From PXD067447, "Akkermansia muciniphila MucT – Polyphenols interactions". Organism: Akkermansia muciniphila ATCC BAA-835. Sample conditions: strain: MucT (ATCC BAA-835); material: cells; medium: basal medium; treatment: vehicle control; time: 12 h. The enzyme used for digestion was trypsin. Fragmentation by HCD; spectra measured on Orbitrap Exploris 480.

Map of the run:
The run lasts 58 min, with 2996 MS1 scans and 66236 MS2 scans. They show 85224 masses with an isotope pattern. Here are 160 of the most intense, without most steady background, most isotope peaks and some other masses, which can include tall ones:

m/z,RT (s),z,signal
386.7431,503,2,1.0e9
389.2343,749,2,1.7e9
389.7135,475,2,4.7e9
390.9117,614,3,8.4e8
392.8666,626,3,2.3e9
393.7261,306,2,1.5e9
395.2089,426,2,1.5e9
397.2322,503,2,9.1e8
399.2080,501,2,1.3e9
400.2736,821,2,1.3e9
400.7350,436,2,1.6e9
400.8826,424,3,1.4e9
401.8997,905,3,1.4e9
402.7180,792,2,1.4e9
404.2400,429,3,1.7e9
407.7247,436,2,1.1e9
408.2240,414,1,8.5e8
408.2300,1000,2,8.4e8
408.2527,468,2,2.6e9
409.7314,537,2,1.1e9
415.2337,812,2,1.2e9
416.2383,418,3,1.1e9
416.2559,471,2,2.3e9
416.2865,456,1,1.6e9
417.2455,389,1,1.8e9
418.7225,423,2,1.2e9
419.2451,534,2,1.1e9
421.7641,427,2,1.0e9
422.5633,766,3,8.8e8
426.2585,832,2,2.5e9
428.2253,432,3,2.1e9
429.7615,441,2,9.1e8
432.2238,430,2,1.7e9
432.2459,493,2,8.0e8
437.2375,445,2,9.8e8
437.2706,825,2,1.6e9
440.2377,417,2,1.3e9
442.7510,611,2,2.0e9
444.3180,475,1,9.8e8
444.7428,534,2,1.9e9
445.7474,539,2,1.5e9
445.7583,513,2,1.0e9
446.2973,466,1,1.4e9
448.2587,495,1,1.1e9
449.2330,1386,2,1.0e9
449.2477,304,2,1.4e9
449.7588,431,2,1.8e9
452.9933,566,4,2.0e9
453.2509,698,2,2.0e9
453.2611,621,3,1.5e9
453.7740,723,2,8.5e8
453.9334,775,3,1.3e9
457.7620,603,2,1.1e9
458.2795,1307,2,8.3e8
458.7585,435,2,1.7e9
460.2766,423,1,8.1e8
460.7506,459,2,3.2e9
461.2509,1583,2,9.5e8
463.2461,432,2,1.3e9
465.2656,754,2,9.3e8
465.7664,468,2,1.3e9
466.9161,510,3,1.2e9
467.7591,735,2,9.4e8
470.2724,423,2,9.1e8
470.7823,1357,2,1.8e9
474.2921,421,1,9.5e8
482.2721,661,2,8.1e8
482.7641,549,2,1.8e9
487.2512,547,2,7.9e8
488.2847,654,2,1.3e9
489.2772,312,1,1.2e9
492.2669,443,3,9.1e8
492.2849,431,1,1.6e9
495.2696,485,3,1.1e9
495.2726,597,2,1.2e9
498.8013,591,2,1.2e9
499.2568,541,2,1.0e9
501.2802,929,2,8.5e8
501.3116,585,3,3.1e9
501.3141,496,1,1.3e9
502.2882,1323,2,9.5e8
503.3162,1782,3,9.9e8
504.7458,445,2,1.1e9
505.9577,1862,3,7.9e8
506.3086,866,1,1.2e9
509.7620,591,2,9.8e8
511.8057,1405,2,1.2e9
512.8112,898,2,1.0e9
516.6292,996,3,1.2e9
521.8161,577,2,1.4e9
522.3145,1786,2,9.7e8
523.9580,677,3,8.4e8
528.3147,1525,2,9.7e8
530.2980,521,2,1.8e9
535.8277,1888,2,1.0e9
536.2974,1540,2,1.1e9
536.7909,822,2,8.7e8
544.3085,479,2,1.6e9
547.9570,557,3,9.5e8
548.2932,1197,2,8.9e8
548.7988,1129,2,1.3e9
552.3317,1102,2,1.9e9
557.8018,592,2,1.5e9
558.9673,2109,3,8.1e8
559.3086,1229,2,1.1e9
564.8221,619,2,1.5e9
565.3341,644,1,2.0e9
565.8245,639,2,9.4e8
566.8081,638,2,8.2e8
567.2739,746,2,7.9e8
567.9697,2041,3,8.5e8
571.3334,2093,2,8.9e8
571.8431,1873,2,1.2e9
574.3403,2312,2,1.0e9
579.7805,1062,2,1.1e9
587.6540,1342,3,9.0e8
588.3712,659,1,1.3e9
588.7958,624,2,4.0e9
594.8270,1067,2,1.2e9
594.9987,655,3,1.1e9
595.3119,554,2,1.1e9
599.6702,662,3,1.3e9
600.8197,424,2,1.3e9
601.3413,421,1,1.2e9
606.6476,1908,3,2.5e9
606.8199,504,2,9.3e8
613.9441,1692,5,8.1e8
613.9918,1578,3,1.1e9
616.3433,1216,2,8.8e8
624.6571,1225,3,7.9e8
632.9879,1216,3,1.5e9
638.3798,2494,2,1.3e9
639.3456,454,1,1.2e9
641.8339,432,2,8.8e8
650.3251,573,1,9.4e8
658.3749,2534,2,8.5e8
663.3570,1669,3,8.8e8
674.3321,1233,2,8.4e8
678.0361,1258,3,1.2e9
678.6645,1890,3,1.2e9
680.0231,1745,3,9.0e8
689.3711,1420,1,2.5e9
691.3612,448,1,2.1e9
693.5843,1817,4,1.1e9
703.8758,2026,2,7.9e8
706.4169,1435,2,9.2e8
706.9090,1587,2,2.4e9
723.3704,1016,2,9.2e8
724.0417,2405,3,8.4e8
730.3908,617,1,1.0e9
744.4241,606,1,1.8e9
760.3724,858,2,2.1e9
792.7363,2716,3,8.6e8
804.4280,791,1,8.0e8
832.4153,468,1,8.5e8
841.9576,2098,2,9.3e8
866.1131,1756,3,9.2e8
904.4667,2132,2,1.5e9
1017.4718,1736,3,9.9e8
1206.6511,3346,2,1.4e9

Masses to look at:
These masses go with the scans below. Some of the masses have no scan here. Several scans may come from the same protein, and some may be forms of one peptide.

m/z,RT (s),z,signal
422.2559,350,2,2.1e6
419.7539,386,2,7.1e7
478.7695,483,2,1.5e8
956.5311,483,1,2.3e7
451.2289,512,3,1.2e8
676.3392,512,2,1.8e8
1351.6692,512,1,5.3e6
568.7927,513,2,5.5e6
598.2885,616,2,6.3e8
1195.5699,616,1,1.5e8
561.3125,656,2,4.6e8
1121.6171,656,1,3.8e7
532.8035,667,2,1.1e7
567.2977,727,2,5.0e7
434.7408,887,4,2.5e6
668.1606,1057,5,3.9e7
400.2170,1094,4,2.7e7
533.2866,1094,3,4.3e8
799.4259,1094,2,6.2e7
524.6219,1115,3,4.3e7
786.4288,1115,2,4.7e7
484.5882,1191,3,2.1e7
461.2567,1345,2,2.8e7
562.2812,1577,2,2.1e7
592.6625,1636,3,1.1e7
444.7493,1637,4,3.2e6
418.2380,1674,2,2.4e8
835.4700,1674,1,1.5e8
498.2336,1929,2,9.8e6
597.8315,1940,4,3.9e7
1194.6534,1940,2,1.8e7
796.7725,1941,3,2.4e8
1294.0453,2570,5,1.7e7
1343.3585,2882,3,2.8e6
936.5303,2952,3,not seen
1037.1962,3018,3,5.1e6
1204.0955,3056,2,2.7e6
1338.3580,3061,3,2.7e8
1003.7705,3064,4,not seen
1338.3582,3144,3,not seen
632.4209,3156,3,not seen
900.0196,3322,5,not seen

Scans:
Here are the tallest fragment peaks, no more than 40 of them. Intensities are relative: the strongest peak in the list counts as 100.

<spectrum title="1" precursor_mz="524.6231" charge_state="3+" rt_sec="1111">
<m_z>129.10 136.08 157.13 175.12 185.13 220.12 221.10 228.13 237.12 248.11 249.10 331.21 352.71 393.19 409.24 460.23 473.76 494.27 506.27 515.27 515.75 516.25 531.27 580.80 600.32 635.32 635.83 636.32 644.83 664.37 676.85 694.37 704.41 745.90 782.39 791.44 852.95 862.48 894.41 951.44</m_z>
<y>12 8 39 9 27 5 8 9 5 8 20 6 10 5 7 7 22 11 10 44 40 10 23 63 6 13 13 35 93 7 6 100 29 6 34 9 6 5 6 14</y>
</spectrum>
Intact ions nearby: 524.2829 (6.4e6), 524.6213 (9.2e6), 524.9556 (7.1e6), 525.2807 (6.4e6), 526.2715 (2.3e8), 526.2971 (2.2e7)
Plausible peptides:
1. ALVQVDEASRSQLR - 99%
Peak labels:
ion	m/z
a2	157.13
y1	175.12
b2	185.13
internal VQ	228.13
y7 2+	409.24
y8 2+	473.76
y9 2+	531.27
y10 2+	580.80
y11-H2O 2+	635.83
y11-NH3 2+	636.32
y11 2+	644.83
y12 2+	694.37
Further peaks fit a co-eluting peptide: QGASPLYVGR/2 at m/z 524.28, with y3 331.21, y4 494.27, y6 704.41, y7 791.44, y8 862.48

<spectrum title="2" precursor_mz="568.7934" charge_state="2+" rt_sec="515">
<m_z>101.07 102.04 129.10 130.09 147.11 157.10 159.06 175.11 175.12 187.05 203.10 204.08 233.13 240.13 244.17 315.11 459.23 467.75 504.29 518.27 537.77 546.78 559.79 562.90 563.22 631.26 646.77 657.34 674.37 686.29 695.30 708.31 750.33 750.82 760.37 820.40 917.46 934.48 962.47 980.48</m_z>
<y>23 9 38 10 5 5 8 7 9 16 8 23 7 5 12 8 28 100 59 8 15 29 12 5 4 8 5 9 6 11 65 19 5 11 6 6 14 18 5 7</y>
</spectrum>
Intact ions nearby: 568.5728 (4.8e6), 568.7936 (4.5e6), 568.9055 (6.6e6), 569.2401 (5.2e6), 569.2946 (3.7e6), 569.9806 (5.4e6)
Plausible peptides:
1. TTPYNATGRR - 75%
Peak labels:
ion	m/z
a2	175.11
y1	175.12
b2	203.10
y8-NH3 2+	459.23
y8 2+	467.75
y9 2+	518.27
precursor-H2O 2+	559.79
y6-NH3	657.34
y6	674.37
y7-NH3	820.40
y8-NH3	917.46
y8	934.48
b9	962.47

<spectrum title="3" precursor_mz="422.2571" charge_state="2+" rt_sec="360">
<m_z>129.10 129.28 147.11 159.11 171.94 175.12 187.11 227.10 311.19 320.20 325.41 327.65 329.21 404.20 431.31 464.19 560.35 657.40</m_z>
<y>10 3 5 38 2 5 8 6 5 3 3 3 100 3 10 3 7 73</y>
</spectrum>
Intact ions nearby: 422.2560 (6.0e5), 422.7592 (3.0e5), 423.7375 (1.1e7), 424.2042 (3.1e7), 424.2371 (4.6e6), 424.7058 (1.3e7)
Plausible peptides:
1. SVPEKKR - 99%
Peak labels:
ion	m/z
a2	159.11
y1	175.12
b2	187.11
internal PE	227.10
y5-H2O 2+	320.20
y5 2+	329.21
y3	431.31
y4	560.35
y5	657.40

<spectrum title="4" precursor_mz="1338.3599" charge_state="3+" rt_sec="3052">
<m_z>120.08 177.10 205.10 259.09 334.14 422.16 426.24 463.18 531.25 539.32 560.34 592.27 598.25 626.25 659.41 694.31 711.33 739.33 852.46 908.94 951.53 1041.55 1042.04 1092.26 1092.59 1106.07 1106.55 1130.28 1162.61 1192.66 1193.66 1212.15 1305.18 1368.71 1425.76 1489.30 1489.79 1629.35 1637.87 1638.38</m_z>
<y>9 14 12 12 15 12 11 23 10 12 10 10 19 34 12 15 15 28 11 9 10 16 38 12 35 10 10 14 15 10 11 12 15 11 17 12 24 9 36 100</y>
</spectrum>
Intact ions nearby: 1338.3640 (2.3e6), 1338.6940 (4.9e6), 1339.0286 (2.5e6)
Plausible peptides:
1. GFEEYLPTVQLQNAVLQPFQVTN[+0.9840]TMNKFDVNVVTK - 30%
2. GFEEYLPTVQLQNAVLQPFQVTNTMN[+0.9840]KFDVNVVTK - 25%
3. GFEEYLPTVQLQNAVLQPFQ[+0.9840]VTNTMNKFDVNVVTK - 20%
4. GFEEYLPTVQLQNAVLQ[+0.9840]PFQVTNTMNKFDVNVVTK - 10%
Localization is not certain.
Peak labels for the first candidate:
ion	m/z
imm F	120.08
a2	177.10
b2	205.10
internal EE	259.09
b3	334.14
internal EEY	422.16
b4	463.18
internal PTVQL	539.32
y5	560.34
b5	626.25
y6	659.41
a6	711.33
b6	739.33
y18 2+	1042.04
y19 2+	1106.07
y20 2+	1162.61
y21 2+	1212.15
y24 2+	1368.71
y26 2+	1489.30
y26 2+ isotope	1489.79
y29-NH3 2+	1629.35
y29 2+	1637.87
y29 2+ isotope	1638.38

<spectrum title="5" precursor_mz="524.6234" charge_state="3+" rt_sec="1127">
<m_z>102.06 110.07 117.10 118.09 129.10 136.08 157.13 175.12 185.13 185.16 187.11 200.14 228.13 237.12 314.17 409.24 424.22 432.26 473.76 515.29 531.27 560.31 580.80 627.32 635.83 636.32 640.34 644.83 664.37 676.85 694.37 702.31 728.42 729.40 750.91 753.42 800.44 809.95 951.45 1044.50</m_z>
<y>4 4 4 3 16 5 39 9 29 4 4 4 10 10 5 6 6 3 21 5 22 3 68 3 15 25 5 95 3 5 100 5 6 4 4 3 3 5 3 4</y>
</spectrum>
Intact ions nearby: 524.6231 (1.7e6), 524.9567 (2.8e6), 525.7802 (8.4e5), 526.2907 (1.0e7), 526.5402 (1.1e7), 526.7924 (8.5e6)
Same precursor as scan 1 and at about the same time. Recurring here: that scan's b2, y1, y7 2+, y8 2+, y9 2+, y10 2+, y11 2+ and y12 2+.
Plausible peptides:
1. ALVQVDEASRSQLR - 99%
Peak labels:
ion	m/z
imm E	102.06
a2	157.13
y1	175.12
b2	185.13
internal VQ-CO	200.14
internal VQ	228.13
y7 2+	409.24
y8 2+	473.76
y9 2+	531.27
y10 2+	580.80
y11-H2O 2+	635.83
y11-NH3 2+	636.32
y11 2+	644.83
y12 2+	694.37
y6-H2O	728.42
y6-NH3	729.40
y13 2+	750.91
y9-NH3	1044.50

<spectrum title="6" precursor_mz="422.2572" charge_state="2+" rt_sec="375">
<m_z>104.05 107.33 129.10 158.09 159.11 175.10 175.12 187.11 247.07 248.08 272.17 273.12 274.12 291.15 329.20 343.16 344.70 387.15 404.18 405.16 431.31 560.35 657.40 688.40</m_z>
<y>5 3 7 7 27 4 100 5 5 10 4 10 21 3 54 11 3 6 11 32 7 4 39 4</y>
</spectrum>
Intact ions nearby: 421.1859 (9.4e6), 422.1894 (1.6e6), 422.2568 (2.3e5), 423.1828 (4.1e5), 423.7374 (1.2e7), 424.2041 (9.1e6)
The same precursor as scan 3 and at about the same time. The peaks in common include scan 3's b2, y1, y3, y4, y5 and y5 2+.
Plausible peptides:
1. SVPEKKR - 95%
Peak labels:
ion	m/z
y1-NH3	158.09
a2	159.11
y1	175.12
b2	187.11
y5 2+	329.20
y3	431.31
y4	560.35
y5	657.40

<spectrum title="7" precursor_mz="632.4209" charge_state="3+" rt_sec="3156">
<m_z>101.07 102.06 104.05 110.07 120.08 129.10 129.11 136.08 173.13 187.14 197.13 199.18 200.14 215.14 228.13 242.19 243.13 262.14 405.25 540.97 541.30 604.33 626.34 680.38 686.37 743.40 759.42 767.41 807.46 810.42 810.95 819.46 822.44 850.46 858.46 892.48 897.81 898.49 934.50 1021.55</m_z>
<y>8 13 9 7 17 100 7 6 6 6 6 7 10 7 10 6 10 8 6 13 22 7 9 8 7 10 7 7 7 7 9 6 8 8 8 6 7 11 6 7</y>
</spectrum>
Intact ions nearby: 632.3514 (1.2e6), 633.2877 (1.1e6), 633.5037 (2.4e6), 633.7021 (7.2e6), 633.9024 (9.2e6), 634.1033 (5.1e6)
Plausible peptides: unassigned

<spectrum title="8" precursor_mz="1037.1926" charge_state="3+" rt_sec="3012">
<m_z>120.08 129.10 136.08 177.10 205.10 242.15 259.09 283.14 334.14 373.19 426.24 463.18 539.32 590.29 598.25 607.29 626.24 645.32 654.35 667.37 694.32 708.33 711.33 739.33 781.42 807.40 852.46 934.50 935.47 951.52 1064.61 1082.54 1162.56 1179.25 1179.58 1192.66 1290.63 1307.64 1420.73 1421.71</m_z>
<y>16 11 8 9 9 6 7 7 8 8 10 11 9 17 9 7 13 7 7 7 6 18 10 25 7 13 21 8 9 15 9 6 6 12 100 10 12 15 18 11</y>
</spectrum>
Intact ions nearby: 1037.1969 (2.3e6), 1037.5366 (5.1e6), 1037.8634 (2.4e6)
Plausible peptides:
1. GFEEYLPTVQLQNAVLQPFQVTNTMNK - 99%
Peak labels:
ion	m/z
imm F	120.08
y1-H2O	129.10
imm Y	136.08
a2	177.10
b2	205.10
internal QL	242.15
internal EE	259.09
b3	334.14
internal QPF	373.19
internal PTVQ	426.24
b4	463.18
internal PTVQL	539.32
y10 2+	590.29
a5	598.25
y5	607.29
b5	626.24
y11-H2O 2+	645.32
internal PTVQLQ	667.37
y6	708.33
a6	711.33
b6	739.33
y7	807.40
y8	935.47
y10-NH3	1162.56
y10	1179.58
y11	1307.64
y12	1420.73

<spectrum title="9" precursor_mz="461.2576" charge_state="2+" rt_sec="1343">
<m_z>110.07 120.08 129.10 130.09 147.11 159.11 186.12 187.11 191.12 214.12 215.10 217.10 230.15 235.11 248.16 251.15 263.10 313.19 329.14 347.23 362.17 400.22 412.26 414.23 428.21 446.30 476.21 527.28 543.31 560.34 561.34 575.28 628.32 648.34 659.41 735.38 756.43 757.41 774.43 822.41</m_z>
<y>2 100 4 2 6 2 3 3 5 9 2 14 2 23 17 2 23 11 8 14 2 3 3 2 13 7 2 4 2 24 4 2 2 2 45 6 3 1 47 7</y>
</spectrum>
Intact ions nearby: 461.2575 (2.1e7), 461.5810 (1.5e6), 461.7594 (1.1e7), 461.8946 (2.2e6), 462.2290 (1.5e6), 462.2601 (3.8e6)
Plausible peptides:
1. FDVNVVTK - 99%
Peak labels:
ion	m/z
imm F	120.08
y1-H2O	129.10
y1-NH3	130.09
y1	147.11
internal VN-CO	186.12
internal DV-CO	187.11
internal VN	214.12
internal DV	215.10
y2-H2O	230.15
a2	235.11
y2	248.16
b2	263.10
internal VNV	313.19
internal DVN	329.14
y3	347.23
b3	362.17
internal NVVT	414.23
internal DVNV	428.21
y4	446.30
b4	476.21
y5-NH3	543.31
y5	560.34
b5	575.28
y6	659.41
y7-H2O	756.43
y7-NH3	757.41
y7	774.43

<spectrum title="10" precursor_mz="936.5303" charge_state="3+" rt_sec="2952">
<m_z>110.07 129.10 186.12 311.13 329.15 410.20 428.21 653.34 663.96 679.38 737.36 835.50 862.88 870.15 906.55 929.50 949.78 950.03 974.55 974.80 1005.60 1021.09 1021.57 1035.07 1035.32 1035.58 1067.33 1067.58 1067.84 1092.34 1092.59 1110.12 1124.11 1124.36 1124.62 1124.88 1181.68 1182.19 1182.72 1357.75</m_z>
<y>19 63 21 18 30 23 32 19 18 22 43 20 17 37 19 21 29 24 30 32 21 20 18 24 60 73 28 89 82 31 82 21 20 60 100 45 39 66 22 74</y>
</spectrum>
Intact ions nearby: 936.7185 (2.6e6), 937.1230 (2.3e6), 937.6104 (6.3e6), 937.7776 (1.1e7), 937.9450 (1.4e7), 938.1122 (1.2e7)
Plausible peptides:
1. TASSVPILNGVAAVAVPLSEDDLKLISK - 60%
Peak labels:
ion	m/z
y1-H2O	129.10
b4-H2O	329.15
b5-H2O	428.21
y12 2+	679.38
b11-H2O	1021.57
b12-H2O	1092.59
y23 2+	1181.68
y23 2+ isotope	1182.19
y12	1357.75

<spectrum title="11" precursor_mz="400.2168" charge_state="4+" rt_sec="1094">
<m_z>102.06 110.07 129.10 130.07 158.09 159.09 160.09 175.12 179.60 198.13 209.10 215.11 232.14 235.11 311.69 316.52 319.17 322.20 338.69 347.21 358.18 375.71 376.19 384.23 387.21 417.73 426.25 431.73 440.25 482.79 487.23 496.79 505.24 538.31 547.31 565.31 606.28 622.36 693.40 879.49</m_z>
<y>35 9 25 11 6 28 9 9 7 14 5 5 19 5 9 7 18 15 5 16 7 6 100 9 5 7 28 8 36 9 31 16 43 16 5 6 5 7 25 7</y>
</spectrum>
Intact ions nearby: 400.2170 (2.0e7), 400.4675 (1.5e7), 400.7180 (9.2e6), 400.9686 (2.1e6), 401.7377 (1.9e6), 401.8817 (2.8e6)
Plausible peptides:
1. KTAIAHAWLTEGSGR - 99%
Peak labels:
ion	m/z
imm E	102.06
imm H	110.07
y1-NH3	158.09
imm W	159.09
y3 2+	160.09
y1	175.12
y4-H2O 2+	179.60
internal AH	209.10
y2-NH3	215.11
y2	232.14
b6 2+	311.69
y3	319.17
b7-NH3 2+	338.69
b7 2+	347.21
y4-H2O	358.18
y4	376.19
b8-NH3 2+	431.73
b8 2+	440.25
y5-H2O	487.23
b9 2+	496.79
y5	505.24
b10-H2O 2+	538.31
b10 2+	547.31
y6	606.28
b6	622.36
b7	693.40
b8	879.49

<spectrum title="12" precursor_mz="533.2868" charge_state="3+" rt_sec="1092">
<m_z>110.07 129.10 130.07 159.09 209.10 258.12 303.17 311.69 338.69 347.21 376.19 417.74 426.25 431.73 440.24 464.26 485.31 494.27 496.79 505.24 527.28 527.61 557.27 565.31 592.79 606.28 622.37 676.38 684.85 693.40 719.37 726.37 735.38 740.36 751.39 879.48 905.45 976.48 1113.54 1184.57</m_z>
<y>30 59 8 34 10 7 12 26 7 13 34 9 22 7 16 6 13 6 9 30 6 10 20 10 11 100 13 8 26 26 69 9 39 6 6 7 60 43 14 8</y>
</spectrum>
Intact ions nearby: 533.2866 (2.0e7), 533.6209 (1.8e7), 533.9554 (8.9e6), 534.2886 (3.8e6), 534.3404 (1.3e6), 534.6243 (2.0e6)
Same neutral mass as scan 11, in a different charge state and at about the same time. Shared peaks include that scan's b7, b7 2+, b8, b8 2+, b9 2+, y4, y5 and y6.
Plausible peptides:
1. KTAIAHAWLTEGSGR - 99%
Peak labels:
ion	m/z
imm H	110.07
imm W	159.09
internal AH	209.10
internal AW	258.12
b6-NH3 2+	303.17
b6 2+	311.69
b7-NH3 2+	338.69
b7 2+	347.21
y4	376.19
b8-NH3 2+	431.73
b8 2+	440.24
b5	485.31
b9 2+	496.79
y5	505.24
precursor-H2O 3+	527.28
precursor-NH3 3+	527.61
y10 2+	557.27
y11 2+	592.79
y6	606.28
b6	622.37
b7-NH3	676.38
y13 2+	684.85
b7	693.40
y7	719.37
y14-H2O 2+	726.37
y14 2+	735.38
b8	879.48
y8	905.45
y9	976.48
y10	1113.54
y11	1184.57

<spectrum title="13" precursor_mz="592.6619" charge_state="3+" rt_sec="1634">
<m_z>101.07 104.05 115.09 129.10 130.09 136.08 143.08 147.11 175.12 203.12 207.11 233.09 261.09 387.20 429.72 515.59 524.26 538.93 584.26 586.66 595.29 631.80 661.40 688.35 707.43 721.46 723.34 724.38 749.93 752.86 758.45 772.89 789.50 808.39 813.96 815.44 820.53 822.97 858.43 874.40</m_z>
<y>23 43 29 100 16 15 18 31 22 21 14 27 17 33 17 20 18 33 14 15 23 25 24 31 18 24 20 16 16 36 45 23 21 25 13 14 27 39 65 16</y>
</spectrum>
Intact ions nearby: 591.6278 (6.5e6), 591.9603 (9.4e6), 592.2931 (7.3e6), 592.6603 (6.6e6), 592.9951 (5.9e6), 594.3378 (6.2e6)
Plausible peptides:
1. MENEKELIKSWLKK - 90%
Peak labels:
ion	m/z
imm M	104.05
y1-H2O	129.10
y1-NH3	130.09
y1	147.11
a2	233.09
b2	261.09
precursor-H2O 3+	586.66
y5	661.40
y12-NH3 2+	749.93
y12 2+	758.45
y6	789.50
y13-H2O 2+	813.96
b13 2+	815.44
y13 2+	822.97
b7	874.40

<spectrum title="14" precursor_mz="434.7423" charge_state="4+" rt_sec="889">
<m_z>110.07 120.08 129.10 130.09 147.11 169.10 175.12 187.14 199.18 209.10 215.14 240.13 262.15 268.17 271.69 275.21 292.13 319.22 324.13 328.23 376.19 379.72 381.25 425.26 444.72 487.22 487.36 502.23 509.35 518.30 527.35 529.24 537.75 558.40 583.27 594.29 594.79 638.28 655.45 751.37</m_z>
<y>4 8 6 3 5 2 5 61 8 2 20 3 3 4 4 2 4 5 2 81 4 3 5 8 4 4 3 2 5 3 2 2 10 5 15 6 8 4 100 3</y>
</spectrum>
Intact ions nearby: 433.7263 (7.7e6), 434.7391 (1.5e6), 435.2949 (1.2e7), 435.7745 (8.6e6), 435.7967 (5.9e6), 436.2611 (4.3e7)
Plausible peptides:
1. RKTAIAHAWLTE[-18.0106]GSGR - 25%
2. RKTAIAHAWLT[-18.0106]EGSGR - 15%
Localization is not certain.
Peak labels for the first candidate:
ion	m/z
imm H	110.07
y1	175.12
y4	376.19
b8 2+	425.26
y5	487.22
b9 2+	518.30

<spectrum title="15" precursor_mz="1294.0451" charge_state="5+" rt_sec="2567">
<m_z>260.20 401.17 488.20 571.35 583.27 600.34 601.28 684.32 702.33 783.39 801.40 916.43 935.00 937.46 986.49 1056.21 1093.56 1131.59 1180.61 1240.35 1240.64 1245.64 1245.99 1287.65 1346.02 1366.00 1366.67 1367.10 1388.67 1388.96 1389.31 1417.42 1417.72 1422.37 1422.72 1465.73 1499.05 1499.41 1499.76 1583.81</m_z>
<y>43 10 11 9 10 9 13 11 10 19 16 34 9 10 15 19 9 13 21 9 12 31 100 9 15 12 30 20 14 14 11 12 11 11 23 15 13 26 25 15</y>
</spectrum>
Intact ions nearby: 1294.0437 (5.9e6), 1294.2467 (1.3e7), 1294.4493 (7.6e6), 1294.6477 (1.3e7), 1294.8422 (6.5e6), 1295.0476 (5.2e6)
Plausible peptides: unknown

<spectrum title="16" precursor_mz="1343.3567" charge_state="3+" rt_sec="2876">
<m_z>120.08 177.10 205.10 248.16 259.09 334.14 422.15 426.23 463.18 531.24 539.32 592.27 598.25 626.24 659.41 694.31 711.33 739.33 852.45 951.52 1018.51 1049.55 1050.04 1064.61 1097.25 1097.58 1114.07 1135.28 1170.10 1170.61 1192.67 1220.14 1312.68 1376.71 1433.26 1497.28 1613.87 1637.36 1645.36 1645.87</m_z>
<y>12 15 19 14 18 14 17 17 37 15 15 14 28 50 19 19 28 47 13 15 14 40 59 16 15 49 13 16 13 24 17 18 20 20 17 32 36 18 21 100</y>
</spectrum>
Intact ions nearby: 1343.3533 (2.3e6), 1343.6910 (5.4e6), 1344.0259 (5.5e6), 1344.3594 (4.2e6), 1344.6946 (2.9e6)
Relative to scan 8, the neutral mass is about 918.49 Da heavier. Shared peaks include scan 8's b2, b3, b4, b5 and b6. Shifted by that mass, divided by the ion's charge: that scan's y10 2+ to 1049.55 (y18 2+ here).
Plausible peptides:
1. GFEEYLPTVQLQNAVLQPFQVTNTM[+15.9949]NKFDVNVVTK - 90%
Peak labels:
ion	m/z
imm F	120.08
a2	177.10
b2	205.10
y2	248.16
b3	334.14
internal EEY	422.15
internal PTVQ	426.23
b4	463.18
a5	598.25
b5	626.24
y6	659.41
a6	711.33
b6	739.33
y18 2+	1049.55
y20 2+	1170.10
y20 2+ isotope	1170.61
y29 2+	1645.36

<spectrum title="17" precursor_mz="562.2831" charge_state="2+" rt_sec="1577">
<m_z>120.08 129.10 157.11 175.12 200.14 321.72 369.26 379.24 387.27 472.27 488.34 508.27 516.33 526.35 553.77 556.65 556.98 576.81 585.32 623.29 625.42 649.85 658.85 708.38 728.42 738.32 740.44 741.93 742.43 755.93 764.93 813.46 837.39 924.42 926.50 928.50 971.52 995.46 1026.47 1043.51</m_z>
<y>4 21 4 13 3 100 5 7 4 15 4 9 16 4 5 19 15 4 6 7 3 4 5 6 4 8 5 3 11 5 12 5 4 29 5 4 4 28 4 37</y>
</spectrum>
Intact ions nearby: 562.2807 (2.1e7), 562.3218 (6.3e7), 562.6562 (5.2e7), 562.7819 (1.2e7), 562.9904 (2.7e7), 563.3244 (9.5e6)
Plausible peptides:
1. KASVDDWFR - 99%
Peak labels:
ion	m/z
imm F	120.08
y1-H2O	157.11
y1	175.12
b2	200.14
y3	508.27
precursor-NH3 2+	553.77
y4	623.29
y5	738.32
y6	837.39
y7	924.42
y8	995.46
Further peaks fit a co-eluting peptide: RIVFPEGEDVRVLR/3 at m/z 562.32, with b3 369.26, y3 387.27, b4 516.33, b6 742.43, b9 1043.51

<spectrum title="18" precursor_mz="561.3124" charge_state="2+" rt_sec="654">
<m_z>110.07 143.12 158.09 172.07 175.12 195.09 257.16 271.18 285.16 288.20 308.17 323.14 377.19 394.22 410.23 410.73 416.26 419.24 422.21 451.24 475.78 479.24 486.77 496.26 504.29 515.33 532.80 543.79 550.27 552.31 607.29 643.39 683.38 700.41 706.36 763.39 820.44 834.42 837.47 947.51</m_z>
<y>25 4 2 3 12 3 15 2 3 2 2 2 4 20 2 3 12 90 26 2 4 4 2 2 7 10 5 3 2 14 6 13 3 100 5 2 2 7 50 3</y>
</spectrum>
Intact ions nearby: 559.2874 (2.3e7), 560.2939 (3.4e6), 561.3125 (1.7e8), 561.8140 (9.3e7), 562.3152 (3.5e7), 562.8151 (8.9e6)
Plausible peptides:
1. GGGIHGQVGAIR - 99%
Peak labels:
ion	m/z
imm H	110.07
y1-NH3	158.09
b3	172.07
y1	175.12
internal HG	195.09
a4	257.16
y2-NH3	271.18
b4	285.16
y2	288.20
internal GIH	308.17
internal HGQ	323.14
a5	394.22
y8-NH3 2+	410.73
y4	416.26
y8 2+	419.24
b5	422.21
a6	451.24
y9 2+	475.78
b6	479.24
y10 2+	504.29
y5	515.33
y11 2+	532.80
precursor-H2O 2+	552.31
b7	607.29
y6	643.39
y7-NH3	683.38
y7	700.41
b8	706.36
b9	763.39
y8-NH3	820.44
b10	834.42
y8	837.47
b11	947.51

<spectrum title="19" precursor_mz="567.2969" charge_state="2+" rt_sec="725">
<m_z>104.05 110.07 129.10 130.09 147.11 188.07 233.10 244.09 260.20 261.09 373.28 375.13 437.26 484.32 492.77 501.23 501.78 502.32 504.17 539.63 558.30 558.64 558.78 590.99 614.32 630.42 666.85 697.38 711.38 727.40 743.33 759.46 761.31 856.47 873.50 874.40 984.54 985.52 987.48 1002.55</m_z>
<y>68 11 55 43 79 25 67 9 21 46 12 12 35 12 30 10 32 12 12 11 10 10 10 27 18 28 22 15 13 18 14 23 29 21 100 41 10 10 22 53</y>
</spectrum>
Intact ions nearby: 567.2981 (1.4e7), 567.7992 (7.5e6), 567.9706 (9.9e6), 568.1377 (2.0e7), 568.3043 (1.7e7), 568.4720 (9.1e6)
Against scan 13, this peptide measures about 642.38 Da lighter. The peaks in common include scan 13's b2, b7 and y1. Moved by the same mass, divided by the ion's charge: that scan's y12 2+ to 437.26 (y7 2+ here), y13 2+ to 501.78 (y8 2+ here).
Plausible peptides:
1. MENEKELIK - 99%
Peak labels:
ion	m/z
imm M	104.05
y1-H2O	129.10
y1-NH3	130.09
y1	147.11
a2	233.10
internal EN	244.09
y2	260.20
b2	261.09
y3	373.28
b3	375.13
y7 2+	437.26
y4-H2O	484.32
y8-H2O 2+	492.77
y8 2+	501.78
y4	502.32
b4	504.17
precursor-NH3 2+	558.78
y5	630.42
y6	759.46
b6	761.31
y7-NH3	856.47
y7	873.50
b7	874.40
y8-H2O	984.54
y8-NH3	985.52
b8	987.48
y8	1002.55

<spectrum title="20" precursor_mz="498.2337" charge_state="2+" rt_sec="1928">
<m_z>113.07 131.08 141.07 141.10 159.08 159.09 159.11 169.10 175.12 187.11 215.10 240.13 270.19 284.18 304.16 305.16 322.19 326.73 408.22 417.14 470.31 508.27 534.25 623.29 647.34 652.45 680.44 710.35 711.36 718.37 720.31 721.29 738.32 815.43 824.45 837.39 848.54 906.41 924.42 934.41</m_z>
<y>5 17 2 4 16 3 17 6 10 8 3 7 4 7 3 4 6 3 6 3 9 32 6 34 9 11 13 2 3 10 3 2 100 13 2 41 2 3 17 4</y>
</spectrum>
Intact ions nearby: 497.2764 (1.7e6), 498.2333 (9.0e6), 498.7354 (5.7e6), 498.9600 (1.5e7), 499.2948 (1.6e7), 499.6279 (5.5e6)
Relative to scan 17, the neutral mass is about 128.10 Da lighter. Shared peaks include scan 17's y1, y3, y4, y5, y6 and y7.
Plausible peptides:
1. ASVDDWFR - 99%
Peak labels:
ion	m/z
a2	131.08
b2-H2O	141.07
b2	159.08
imm W	159.09
internal SV-CO	159.11
internal SV-H2O	169.10
y1	175.12
internal SV	187.11
internal VD	215.10
b3-H2O	240.13
y2-NH3	305.16
y2	322.19
internal DDW	417.14
y3	508.27
y4	623.29
y5-H2O	720.31
y5-NH3	721.29
y5	738.32
y6	837.39
y7-H2O	906.41
y7	924.42
Further peaks fit a co-eluting peptide: SIRLPIPALTEER/3 at m/z 498.96, with y2 304.16, b4 470.31, y4 534.25, y5 647.34, b6 680.44, y6 718.37, y7 815.43, b8 848.54

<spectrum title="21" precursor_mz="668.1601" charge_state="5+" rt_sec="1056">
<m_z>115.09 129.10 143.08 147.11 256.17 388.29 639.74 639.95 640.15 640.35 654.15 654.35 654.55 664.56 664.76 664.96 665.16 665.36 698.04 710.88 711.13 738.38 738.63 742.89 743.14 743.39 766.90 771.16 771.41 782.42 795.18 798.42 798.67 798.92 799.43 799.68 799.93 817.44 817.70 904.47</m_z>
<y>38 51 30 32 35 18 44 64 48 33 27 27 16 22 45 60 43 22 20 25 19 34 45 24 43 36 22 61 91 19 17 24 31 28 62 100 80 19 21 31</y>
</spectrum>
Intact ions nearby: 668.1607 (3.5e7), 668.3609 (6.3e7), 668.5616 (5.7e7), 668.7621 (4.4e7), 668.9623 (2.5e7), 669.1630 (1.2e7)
Plausible peptides: no reliable match

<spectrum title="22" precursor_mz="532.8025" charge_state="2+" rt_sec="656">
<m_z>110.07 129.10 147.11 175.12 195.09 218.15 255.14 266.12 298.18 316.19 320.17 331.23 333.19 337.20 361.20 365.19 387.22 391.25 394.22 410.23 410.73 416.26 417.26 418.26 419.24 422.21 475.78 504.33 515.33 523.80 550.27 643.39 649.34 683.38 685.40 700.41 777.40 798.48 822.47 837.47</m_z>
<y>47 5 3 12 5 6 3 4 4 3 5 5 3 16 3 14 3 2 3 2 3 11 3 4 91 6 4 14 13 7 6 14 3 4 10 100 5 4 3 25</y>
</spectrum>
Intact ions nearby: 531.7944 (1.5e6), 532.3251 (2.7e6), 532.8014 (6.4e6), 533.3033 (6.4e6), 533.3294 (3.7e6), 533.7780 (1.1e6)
Relative to scan 18, the neutral mass is about 57.02 Da lighter. Shared peaks include that scan's y1, y4, y5, y6, y7, y8, y8 2+ and y9 2+. Moved by the same mass: scan 18's b5 to 365.19 (b4 here), b6 to 422.21 (b5 here), b7 to 550.27 (b6 here), b8 to 649.34 (b7 here), b10 to 777.40 (b9 here).
Plausible peptides:
1. GGIHGQVGAIR - 99%
Peak labels:
ion	m/z
imm H	110.07
y1	175.12
internal HG	195.09
a4	337.20
b4	365.19
a5	394.22
y8-NH3 2+	410.73
y4	416.26
y8 2+	419.24
b5	422.21
y9 2+	475.78
y5	515.33
precursor-H2O 2+	523.80
b6	550.27
y6	643.39
b7	649.34
y7-NH3	683.38
y7	700.41
b9	777.40
y8	837.47

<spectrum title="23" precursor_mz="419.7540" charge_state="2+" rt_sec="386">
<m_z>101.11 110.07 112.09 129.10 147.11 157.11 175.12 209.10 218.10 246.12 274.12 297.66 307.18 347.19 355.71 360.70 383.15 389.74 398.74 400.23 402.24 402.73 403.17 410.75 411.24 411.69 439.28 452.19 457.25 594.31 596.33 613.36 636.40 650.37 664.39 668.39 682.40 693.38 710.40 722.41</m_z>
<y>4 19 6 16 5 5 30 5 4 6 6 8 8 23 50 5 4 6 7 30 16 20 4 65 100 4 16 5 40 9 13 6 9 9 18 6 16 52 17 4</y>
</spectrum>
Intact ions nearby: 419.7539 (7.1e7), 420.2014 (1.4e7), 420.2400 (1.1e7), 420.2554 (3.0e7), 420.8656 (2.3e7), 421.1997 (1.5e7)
Plausible peptides:
1. KPGRPGAR - 95%
Peak labels:
ion	m/z
a1	101.11
imm R-NH3	112.09
y1-H2O	157.11
y1	175.12
y6 2+	307.18
y7-NH3 2+	347.19
y7 2+	355.71
y4	400.23
precursor-H2O 2+	410.75
precursor-NH3 2+	411.24
b4	439.28
y6-NH3	596.33
y6	613.36
a7	636.40
b7	664.39
y7-NH3	693.38
y7	710.40

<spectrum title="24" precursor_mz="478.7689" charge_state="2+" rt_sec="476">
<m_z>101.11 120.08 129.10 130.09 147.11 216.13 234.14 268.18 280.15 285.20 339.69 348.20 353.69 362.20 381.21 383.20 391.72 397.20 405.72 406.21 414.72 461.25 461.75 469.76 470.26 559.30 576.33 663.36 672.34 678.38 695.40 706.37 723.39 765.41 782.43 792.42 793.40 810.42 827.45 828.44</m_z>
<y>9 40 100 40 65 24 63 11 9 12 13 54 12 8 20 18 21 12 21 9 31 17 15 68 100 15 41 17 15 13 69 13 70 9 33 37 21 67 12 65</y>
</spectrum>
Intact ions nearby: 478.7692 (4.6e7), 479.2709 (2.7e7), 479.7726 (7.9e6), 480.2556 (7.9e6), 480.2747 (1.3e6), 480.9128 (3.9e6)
Plausible peptides:
1. KRYQFSK - 99%
Peak labels:
ion	m/z
a1	101.11
imm F	120.08
y1-H2O	129.10
y1-NH3	130.09
y1	147.11
y2-H2O	216.13
y2	234.14
b2-NH3	268.18
b4-NH3 2+	280.15
b2	285.20
b5-NH3 2+	353.69
b5 2+	362.20
y3	381.21
b6-NH3 2+	397.20
b6 2+	405.72
y6-NH3 2+	406.21
y6 2+	414.72
precursor-H2O 2+	469.76
precursor-NH3 2+	470.26
b4-NH3	559.30
b4	576.33
y5	672.34
a5	695.40
b5-NH3	706.37
b5	723.39
a6	782.43
b6-H2O	792.42
b6-NH3	793.40
b6	810.42
y6	828.44

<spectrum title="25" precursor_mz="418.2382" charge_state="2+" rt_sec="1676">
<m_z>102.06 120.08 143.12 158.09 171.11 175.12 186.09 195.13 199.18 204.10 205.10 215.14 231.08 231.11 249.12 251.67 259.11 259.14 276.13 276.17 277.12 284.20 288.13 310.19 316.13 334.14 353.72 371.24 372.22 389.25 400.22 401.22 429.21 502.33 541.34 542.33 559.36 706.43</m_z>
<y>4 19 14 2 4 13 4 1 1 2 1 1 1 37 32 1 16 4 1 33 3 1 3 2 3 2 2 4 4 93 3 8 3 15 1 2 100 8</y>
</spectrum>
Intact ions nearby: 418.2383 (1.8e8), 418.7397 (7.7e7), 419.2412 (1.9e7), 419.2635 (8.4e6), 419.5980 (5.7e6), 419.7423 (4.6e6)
Plausible peptides:
1. EFGLLTR - 99%
Peak labels:
ion	m/z
a1	102.06
imm F	120.08
internal GL-CO	143.12
y1-NH3	158.09
internal GL	171.11
y1	175.12
internal FG	205.10
internal LT	215.14
a2	249.12
y4 2+	251.67
b2-H2O	259.11
y2-NH3	259.14
y2	276.17
b2	277.12
internal GLL	284.20
b3-H2O	316.13
b3	334.14
y6 2+	353.72
y3-H2O	371.24
y3-NH3	372.22
y3	389.25
b4-H2O	429.21
y4	502.33
y5-H2O	541.34
y5-NH3	542.33
y5	559.36
y6	706.43

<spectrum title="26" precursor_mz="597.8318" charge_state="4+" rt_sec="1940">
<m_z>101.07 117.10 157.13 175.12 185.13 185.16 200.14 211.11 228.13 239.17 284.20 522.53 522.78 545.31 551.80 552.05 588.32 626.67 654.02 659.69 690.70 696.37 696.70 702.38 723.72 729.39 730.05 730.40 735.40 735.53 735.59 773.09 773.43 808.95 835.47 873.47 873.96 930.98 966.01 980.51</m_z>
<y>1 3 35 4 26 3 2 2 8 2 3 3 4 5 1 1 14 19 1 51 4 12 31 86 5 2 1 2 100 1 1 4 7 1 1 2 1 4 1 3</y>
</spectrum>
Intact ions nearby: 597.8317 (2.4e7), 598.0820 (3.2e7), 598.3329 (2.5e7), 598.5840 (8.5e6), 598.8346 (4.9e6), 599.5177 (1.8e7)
Plausible peptides:
1. ALVQVDEASRSQLREFGLLTR - 90%
Peak labels:
ion	m/z
imm Q	101.07
a2	157.13
y1	175.12
b2	185.13
internal VQ-CO	200.14
internal VQ	228.13
b3	284.20
y14 3+	545.31
y19 4+	551.80
y15 3+	588.32
y16 3+	626.67
y17 3+	659.69
y18 3+	702.38
y19 3+	735.40
y20 3+	773.09
y13-NH3 2+	773.43
y14-NH3 2+	808.95
y7	835.47
y15-NH3 2+	873.47
y16-NH3 2+	930.98
y17-NH3 2+	980.51

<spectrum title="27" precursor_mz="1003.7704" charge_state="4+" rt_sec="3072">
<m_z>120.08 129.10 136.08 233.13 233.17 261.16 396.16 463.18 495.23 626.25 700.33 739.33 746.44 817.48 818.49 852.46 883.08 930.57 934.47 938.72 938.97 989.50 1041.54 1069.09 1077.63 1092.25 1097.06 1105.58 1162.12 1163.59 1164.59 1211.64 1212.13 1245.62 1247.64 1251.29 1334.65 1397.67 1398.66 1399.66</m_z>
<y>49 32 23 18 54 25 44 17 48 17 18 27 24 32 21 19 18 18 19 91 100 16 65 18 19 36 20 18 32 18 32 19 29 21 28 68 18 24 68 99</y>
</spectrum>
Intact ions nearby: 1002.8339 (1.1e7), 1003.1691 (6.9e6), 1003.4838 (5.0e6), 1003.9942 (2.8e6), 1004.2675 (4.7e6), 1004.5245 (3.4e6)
Relative to scan 16, the neutral mass is about 16.00 Da lighter. Shared peaks include that scan's b4, b5 and b6. Shifted by that mass, divided by the ion's charge: scan 16's y18 2+ to 1041.54, y20 2+ to 1162.12.
Plausible peptides:
1. GFEEYLPTVQLQNAVLQPFQVTNTMNKFDVNVVTK - 60%
Peak labels:
ion	m/z
imm F	120.08
y1-H2O	129.10
imm Y	136.08
b4	463.18
b5	626.25
b6	739.33
y18 2+	1041.54
y19-NH3 2+	1097.06
y19 2+	1105.58
y20 2+	1162.12
y21 2+	1211.64

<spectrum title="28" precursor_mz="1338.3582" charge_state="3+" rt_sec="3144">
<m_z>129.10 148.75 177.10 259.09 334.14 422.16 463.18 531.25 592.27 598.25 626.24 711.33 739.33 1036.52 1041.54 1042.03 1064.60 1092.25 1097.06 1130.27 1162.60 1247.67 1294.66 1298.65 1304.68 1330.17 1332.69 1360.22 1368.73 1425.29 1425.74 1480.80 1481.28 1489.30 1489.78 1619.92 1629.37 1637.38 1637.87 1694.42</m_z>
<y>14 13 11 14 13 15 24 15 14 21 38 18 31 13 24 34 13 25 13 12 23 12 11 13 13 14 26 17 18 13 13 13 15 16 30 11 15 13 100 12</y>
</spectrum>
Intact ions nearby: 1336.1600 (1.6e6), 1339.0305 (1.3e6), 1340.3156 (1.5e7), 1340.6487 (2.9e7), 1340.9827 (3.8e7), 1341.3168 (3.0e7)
Plausible peptides:
1. GFEEYLPTVQLQNAVLQPFQVTNTMNKFDVN[+0.9840]VVTK - 20%
2. GFEEYLPTVQLQNAVLQPFQVTN[+0.9840]TMNKFDVNVVTK - 20%
3. GFEEYLPTVQLQNAVLQPFQVTNTMN[+0.9840]KFDVNVVTK - 15%
4. GFEEYLPTVQLQNAVLQ[+0.9840]PFQVTNTMNKFDVNVVTK - 15%
Localization is not certain.
Peak labels for the first candidate:
ion	m/z
y1-H2O	129.10
a2	177.10
internal EE	259.09
b3	334.14
internal EEY	422.16
b4	463.18
a5	598.25
b5	626.24
b6	739.33
y18 2+	1042.03
y19-H2O 2+	1097.06
y20 2+	1162.60
y22 2+	1247.67
y23 2+	1304.68
precursor-NH3 3+	1332.69
y24 2+	1368.73
y26 2+	1489.30
y29-NH3 2+	1629.37
y29 2+	1637.87
y30 2+	1694.42

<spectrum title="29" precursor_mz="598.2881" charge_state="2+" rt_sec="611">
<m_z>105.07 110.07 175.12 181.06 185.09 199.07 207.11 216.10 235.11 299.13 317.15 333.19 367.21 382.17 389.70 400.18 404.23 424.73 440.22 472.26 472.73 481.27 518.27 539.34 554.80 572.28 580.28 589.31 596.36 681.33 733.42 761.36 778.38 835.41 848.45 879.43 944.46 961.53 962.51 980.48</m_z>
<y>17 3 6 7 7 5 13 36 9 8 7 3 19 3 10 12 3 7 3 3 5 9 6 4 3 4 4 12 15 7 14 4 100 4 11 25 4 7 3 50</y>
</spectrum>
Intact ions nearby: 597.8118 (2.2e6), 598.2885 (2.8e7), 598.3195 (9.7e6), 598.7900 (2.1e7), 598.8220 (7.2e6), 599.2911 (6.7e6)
Plausible peptides:
1. SQTTPYNATGR - 99%
Peak labels:
ion	m/z
y1	175.12
b2-NH3	199.07
b2	216.10
b3-H2O	299.13
b3	317.15
y3	333.19
y7 2+	389.70
b4-H2O	400.18
y4	404.23
y8 2+	440.22
y5	518.27
y6	681.33
y7-NH3	761.36
y7	778.38
y8	879.43
y9	980.48

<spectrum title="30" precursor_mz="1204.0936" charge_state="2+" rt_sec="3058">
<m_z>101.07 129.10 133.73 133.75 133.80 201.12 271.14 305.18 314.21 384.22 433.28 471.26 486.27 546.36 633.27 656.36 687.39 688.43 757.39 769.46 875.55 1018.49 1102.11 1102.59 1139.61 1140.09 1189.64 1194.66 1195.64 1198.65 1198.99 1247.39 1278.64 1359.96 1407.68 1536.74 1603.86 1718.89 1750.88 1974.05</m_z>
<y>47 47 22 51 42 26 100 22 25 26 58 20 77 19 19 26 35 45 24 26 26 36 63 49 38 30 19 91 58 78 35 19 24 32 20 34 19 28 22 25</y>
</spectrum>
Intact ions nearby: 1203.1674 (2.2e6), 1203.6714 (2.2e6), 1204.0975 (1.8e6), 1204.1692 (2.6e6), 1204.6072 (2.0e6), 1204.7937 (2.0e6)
Plausible peptides:
1. AAQISGQTIEEFIRSAALEDAGE picked at isotope +1 - 90%
Peak labels:
ion	m/z
imm Q	101.07
b3	271.14
b4	384.22
b5	471.26
y6	633.27
b8	757.39
y10	1018.49
y12	1278.64
y13	1407.68
y14	1536.74
y16	1750.88

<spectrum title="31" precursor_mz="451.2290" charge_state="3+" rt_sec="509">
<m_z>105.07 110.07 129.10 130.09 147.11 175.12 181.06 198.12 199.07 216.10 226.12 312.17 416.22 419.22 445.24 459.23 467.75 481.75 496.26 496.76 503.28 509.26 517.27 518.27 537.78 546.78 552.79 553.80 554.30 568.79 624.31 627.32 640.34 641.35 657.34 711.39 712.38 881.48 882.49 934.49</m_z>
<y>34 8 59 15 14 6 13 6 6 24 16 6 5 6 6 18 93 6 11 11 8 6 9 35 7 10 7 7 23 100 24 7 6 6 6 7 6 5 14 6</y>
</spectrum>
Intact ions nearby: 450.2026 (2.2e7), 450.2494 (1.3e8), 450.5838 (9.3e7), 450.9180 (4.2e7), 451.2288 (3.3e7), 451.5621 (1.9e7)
Against scan 29, the neutral mass is about 156.10 Da heavier. Shared peaks include that scan's b2 and y1. Moved by the same mass, divided by the ion's charge: that scan's y7 to 934.49 (y8 here), y7 2+ to 467.75 (y8 2+ here), y8 2+ to 518.27 (y9 2+ here).
Plausible peptides:
1. SQTTPYNATGRR - 90%
Peak labels:
ion	m/z
y1	175.12
b2-NH3	199.07
b2	216.10
y7 2+	419.22
y8-NH3 2+	459.23
y8 2+	467.75
y9 2+	518.27
y10 2+	568.79
y11-NH3 2+	624.31
y6-NH3	657.34
y8	934.49

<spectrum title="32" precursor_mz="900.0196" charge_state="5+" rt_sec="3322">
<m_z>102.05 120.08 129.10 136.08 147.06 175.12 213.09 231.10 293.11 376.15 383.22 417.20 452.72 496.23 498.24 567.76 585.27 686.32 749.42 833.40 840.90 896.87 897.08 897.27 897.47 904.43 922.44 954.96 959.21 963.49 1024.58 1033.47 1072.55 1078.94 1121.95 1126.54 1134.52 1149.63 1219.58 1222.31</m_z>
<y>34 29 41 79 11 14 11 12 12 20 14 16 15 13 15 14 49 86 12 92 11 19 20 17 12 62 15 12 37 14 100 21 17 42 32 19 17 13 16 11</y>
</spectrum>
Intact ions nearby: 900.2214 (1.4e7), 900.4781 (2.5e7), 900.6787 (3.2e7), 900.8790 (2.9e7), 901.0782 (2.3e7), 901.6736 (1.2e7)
Plausible peptides: no reliable match
Some peaks fit a peptide that may have been co-isolated: KFSIDELPQLINVLKGEMSLVGPRPLPVYETEAFTSDAHR/5 at m/z 900.28, with y1 175.12, y3 383.22, y4 498.24, y5 585.27, y6 686.32, y7 833.40, y8 904.43, y9 1033.47, y10 1134.52

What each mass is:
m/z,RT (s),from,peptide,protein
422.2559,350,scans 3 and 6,SVPEKKR,Uncharacterized protein (B2UPU9)
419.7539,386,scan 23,KPGRPGAR,rpsI
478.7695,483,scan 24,KRYQFSK,rpsI
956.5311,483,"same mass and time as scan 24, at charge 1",KRYQFSK,rpsI
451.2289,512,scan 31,SQTTPYNATGRR,rpsI
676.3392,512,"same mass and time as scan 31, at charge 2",SQTTPYNATGRR,rpsI
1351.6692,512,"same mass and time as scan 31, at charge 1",SQTTPYNATGRR,rpsI
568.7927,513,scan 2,TTPYNATGRR (uncertain),"rpsI, if the peptide is right"
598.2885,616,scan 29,SQTTPYNATGR,rpsI
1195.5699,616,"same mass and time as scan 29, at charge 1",SQTTPYNATGR,rpsI
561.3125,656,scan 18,GGGIHGQVGAIR,rpsI
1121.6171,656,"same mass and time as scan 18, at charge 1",GGGIHGQVGAIR,rpsI
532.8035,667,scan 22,GGIHGQVGAIR,rpsI
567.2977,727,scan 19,MENEKELIK,Uncharacterized protein (B2UKR9)
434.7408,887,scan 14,RKTAIAHAWLTE[-18.0106]GSGR (only a guess),"rpsI, if the peptide is right"
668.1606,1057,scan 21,unknown,-
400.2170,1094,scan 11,KTAIAHAWLTEGSGR,rpsI
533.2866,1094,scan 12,KTAIAHAWLTEGSGR,rpsI
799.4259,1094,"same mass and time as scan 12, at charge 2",KTAIAHAWLTEGSGR,rpsI
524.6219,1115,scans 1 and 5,ALVQVDEASRSQLR,rpsI
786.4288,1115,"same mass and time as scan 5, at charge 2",ALVQVDEASRSQLR,rpsI
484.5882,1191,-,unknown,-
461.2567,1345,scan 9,FDVNVVTK,rpsI
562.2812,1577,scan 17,KASVDDWFR,Uncharacterized protein (B2UKR9)
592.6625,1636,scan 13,MENEKELIKSWLKK,Uncharacterized protein (B2UKR9)
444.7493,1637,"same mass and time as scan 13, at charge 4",MENEKELIKSWLKK,Uncharacterized protein (B2UKR9)
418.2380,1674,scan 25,EFGLLTR,rpsI
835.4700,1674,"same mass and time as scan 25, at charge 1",EFGLLTR,rpsI
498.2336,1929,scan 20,ASVDDWFR,Uncharacterized protein (B2UKR9)
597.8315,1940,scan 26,ALVQVDEASRSQLREFGLLTR,rpsI
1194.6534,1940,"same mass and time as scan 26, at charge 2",ALVQVDEASRSQLREFGLLTR,rpsI
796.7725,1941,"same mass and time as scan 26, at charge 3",ALVQVDEASRSQLREFGLLTR,rpsI
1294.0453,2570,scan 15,unknown,-
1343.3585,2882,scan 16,GFEEYLPTVQLQNAVLQPFQVTNTM[+15.9949]NKFDVNVVTK,rpsI
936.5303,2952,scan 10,TASSVPILNGVAAVAVPLSEDDLKLISK (uncertain),"Uncharacterized protein (B2UKR9), if the peptide is right"
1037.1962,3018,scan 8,GFEEYLPTVQLQNAVLQPFQVTNTMNK,rpsI
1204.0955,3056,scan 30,AAQISGQTIEEFIRSAALEDAGE picked at isotope +1,Uncharacterized protein (B2UKR9)
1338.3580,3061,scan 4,GFEEYLPTVQLQNAVLQPFQVTN[+0.9840]TMNKFDVNVVTK (site uncertain),rpsI
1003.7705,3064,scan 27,GFEEYLPTVQLQNAVLQPFQVTNTMNKFDVNVVTK (uncertain),"rpsI, if the peptide is right"
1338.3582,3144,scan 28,GFEEYLPTVQLQNAVLQPFQVTNTMNKFDVN[+0.9840]VVTK (only a guess),"rpsI, if the peptide is right"
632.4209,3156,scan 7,unknown,-
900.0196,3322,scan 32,unknown,-

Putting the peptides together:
- Scans 1, 4, 5, 8, 9, 11, 12, 16, 18, 22, 23, 24, 25, 26, 29 and 31: 13 peptides of Small ribosomal subunit protein uS9 (rpsI, B2URH5). These scans cover residues 2-28, 35-81, 87-107 and 116-130 of its 131 residues. Scans 2, 14, 27 and 28 may belong here too.
- Scans 13, 17, 19, 20 and 30: 5 peptides of Uncharacterized protein (Amuc_1368, B2UKR9). These scans cover residues 1-14, 30-38 and 93-115 of its 115 residues. Scan 10 may belong here too.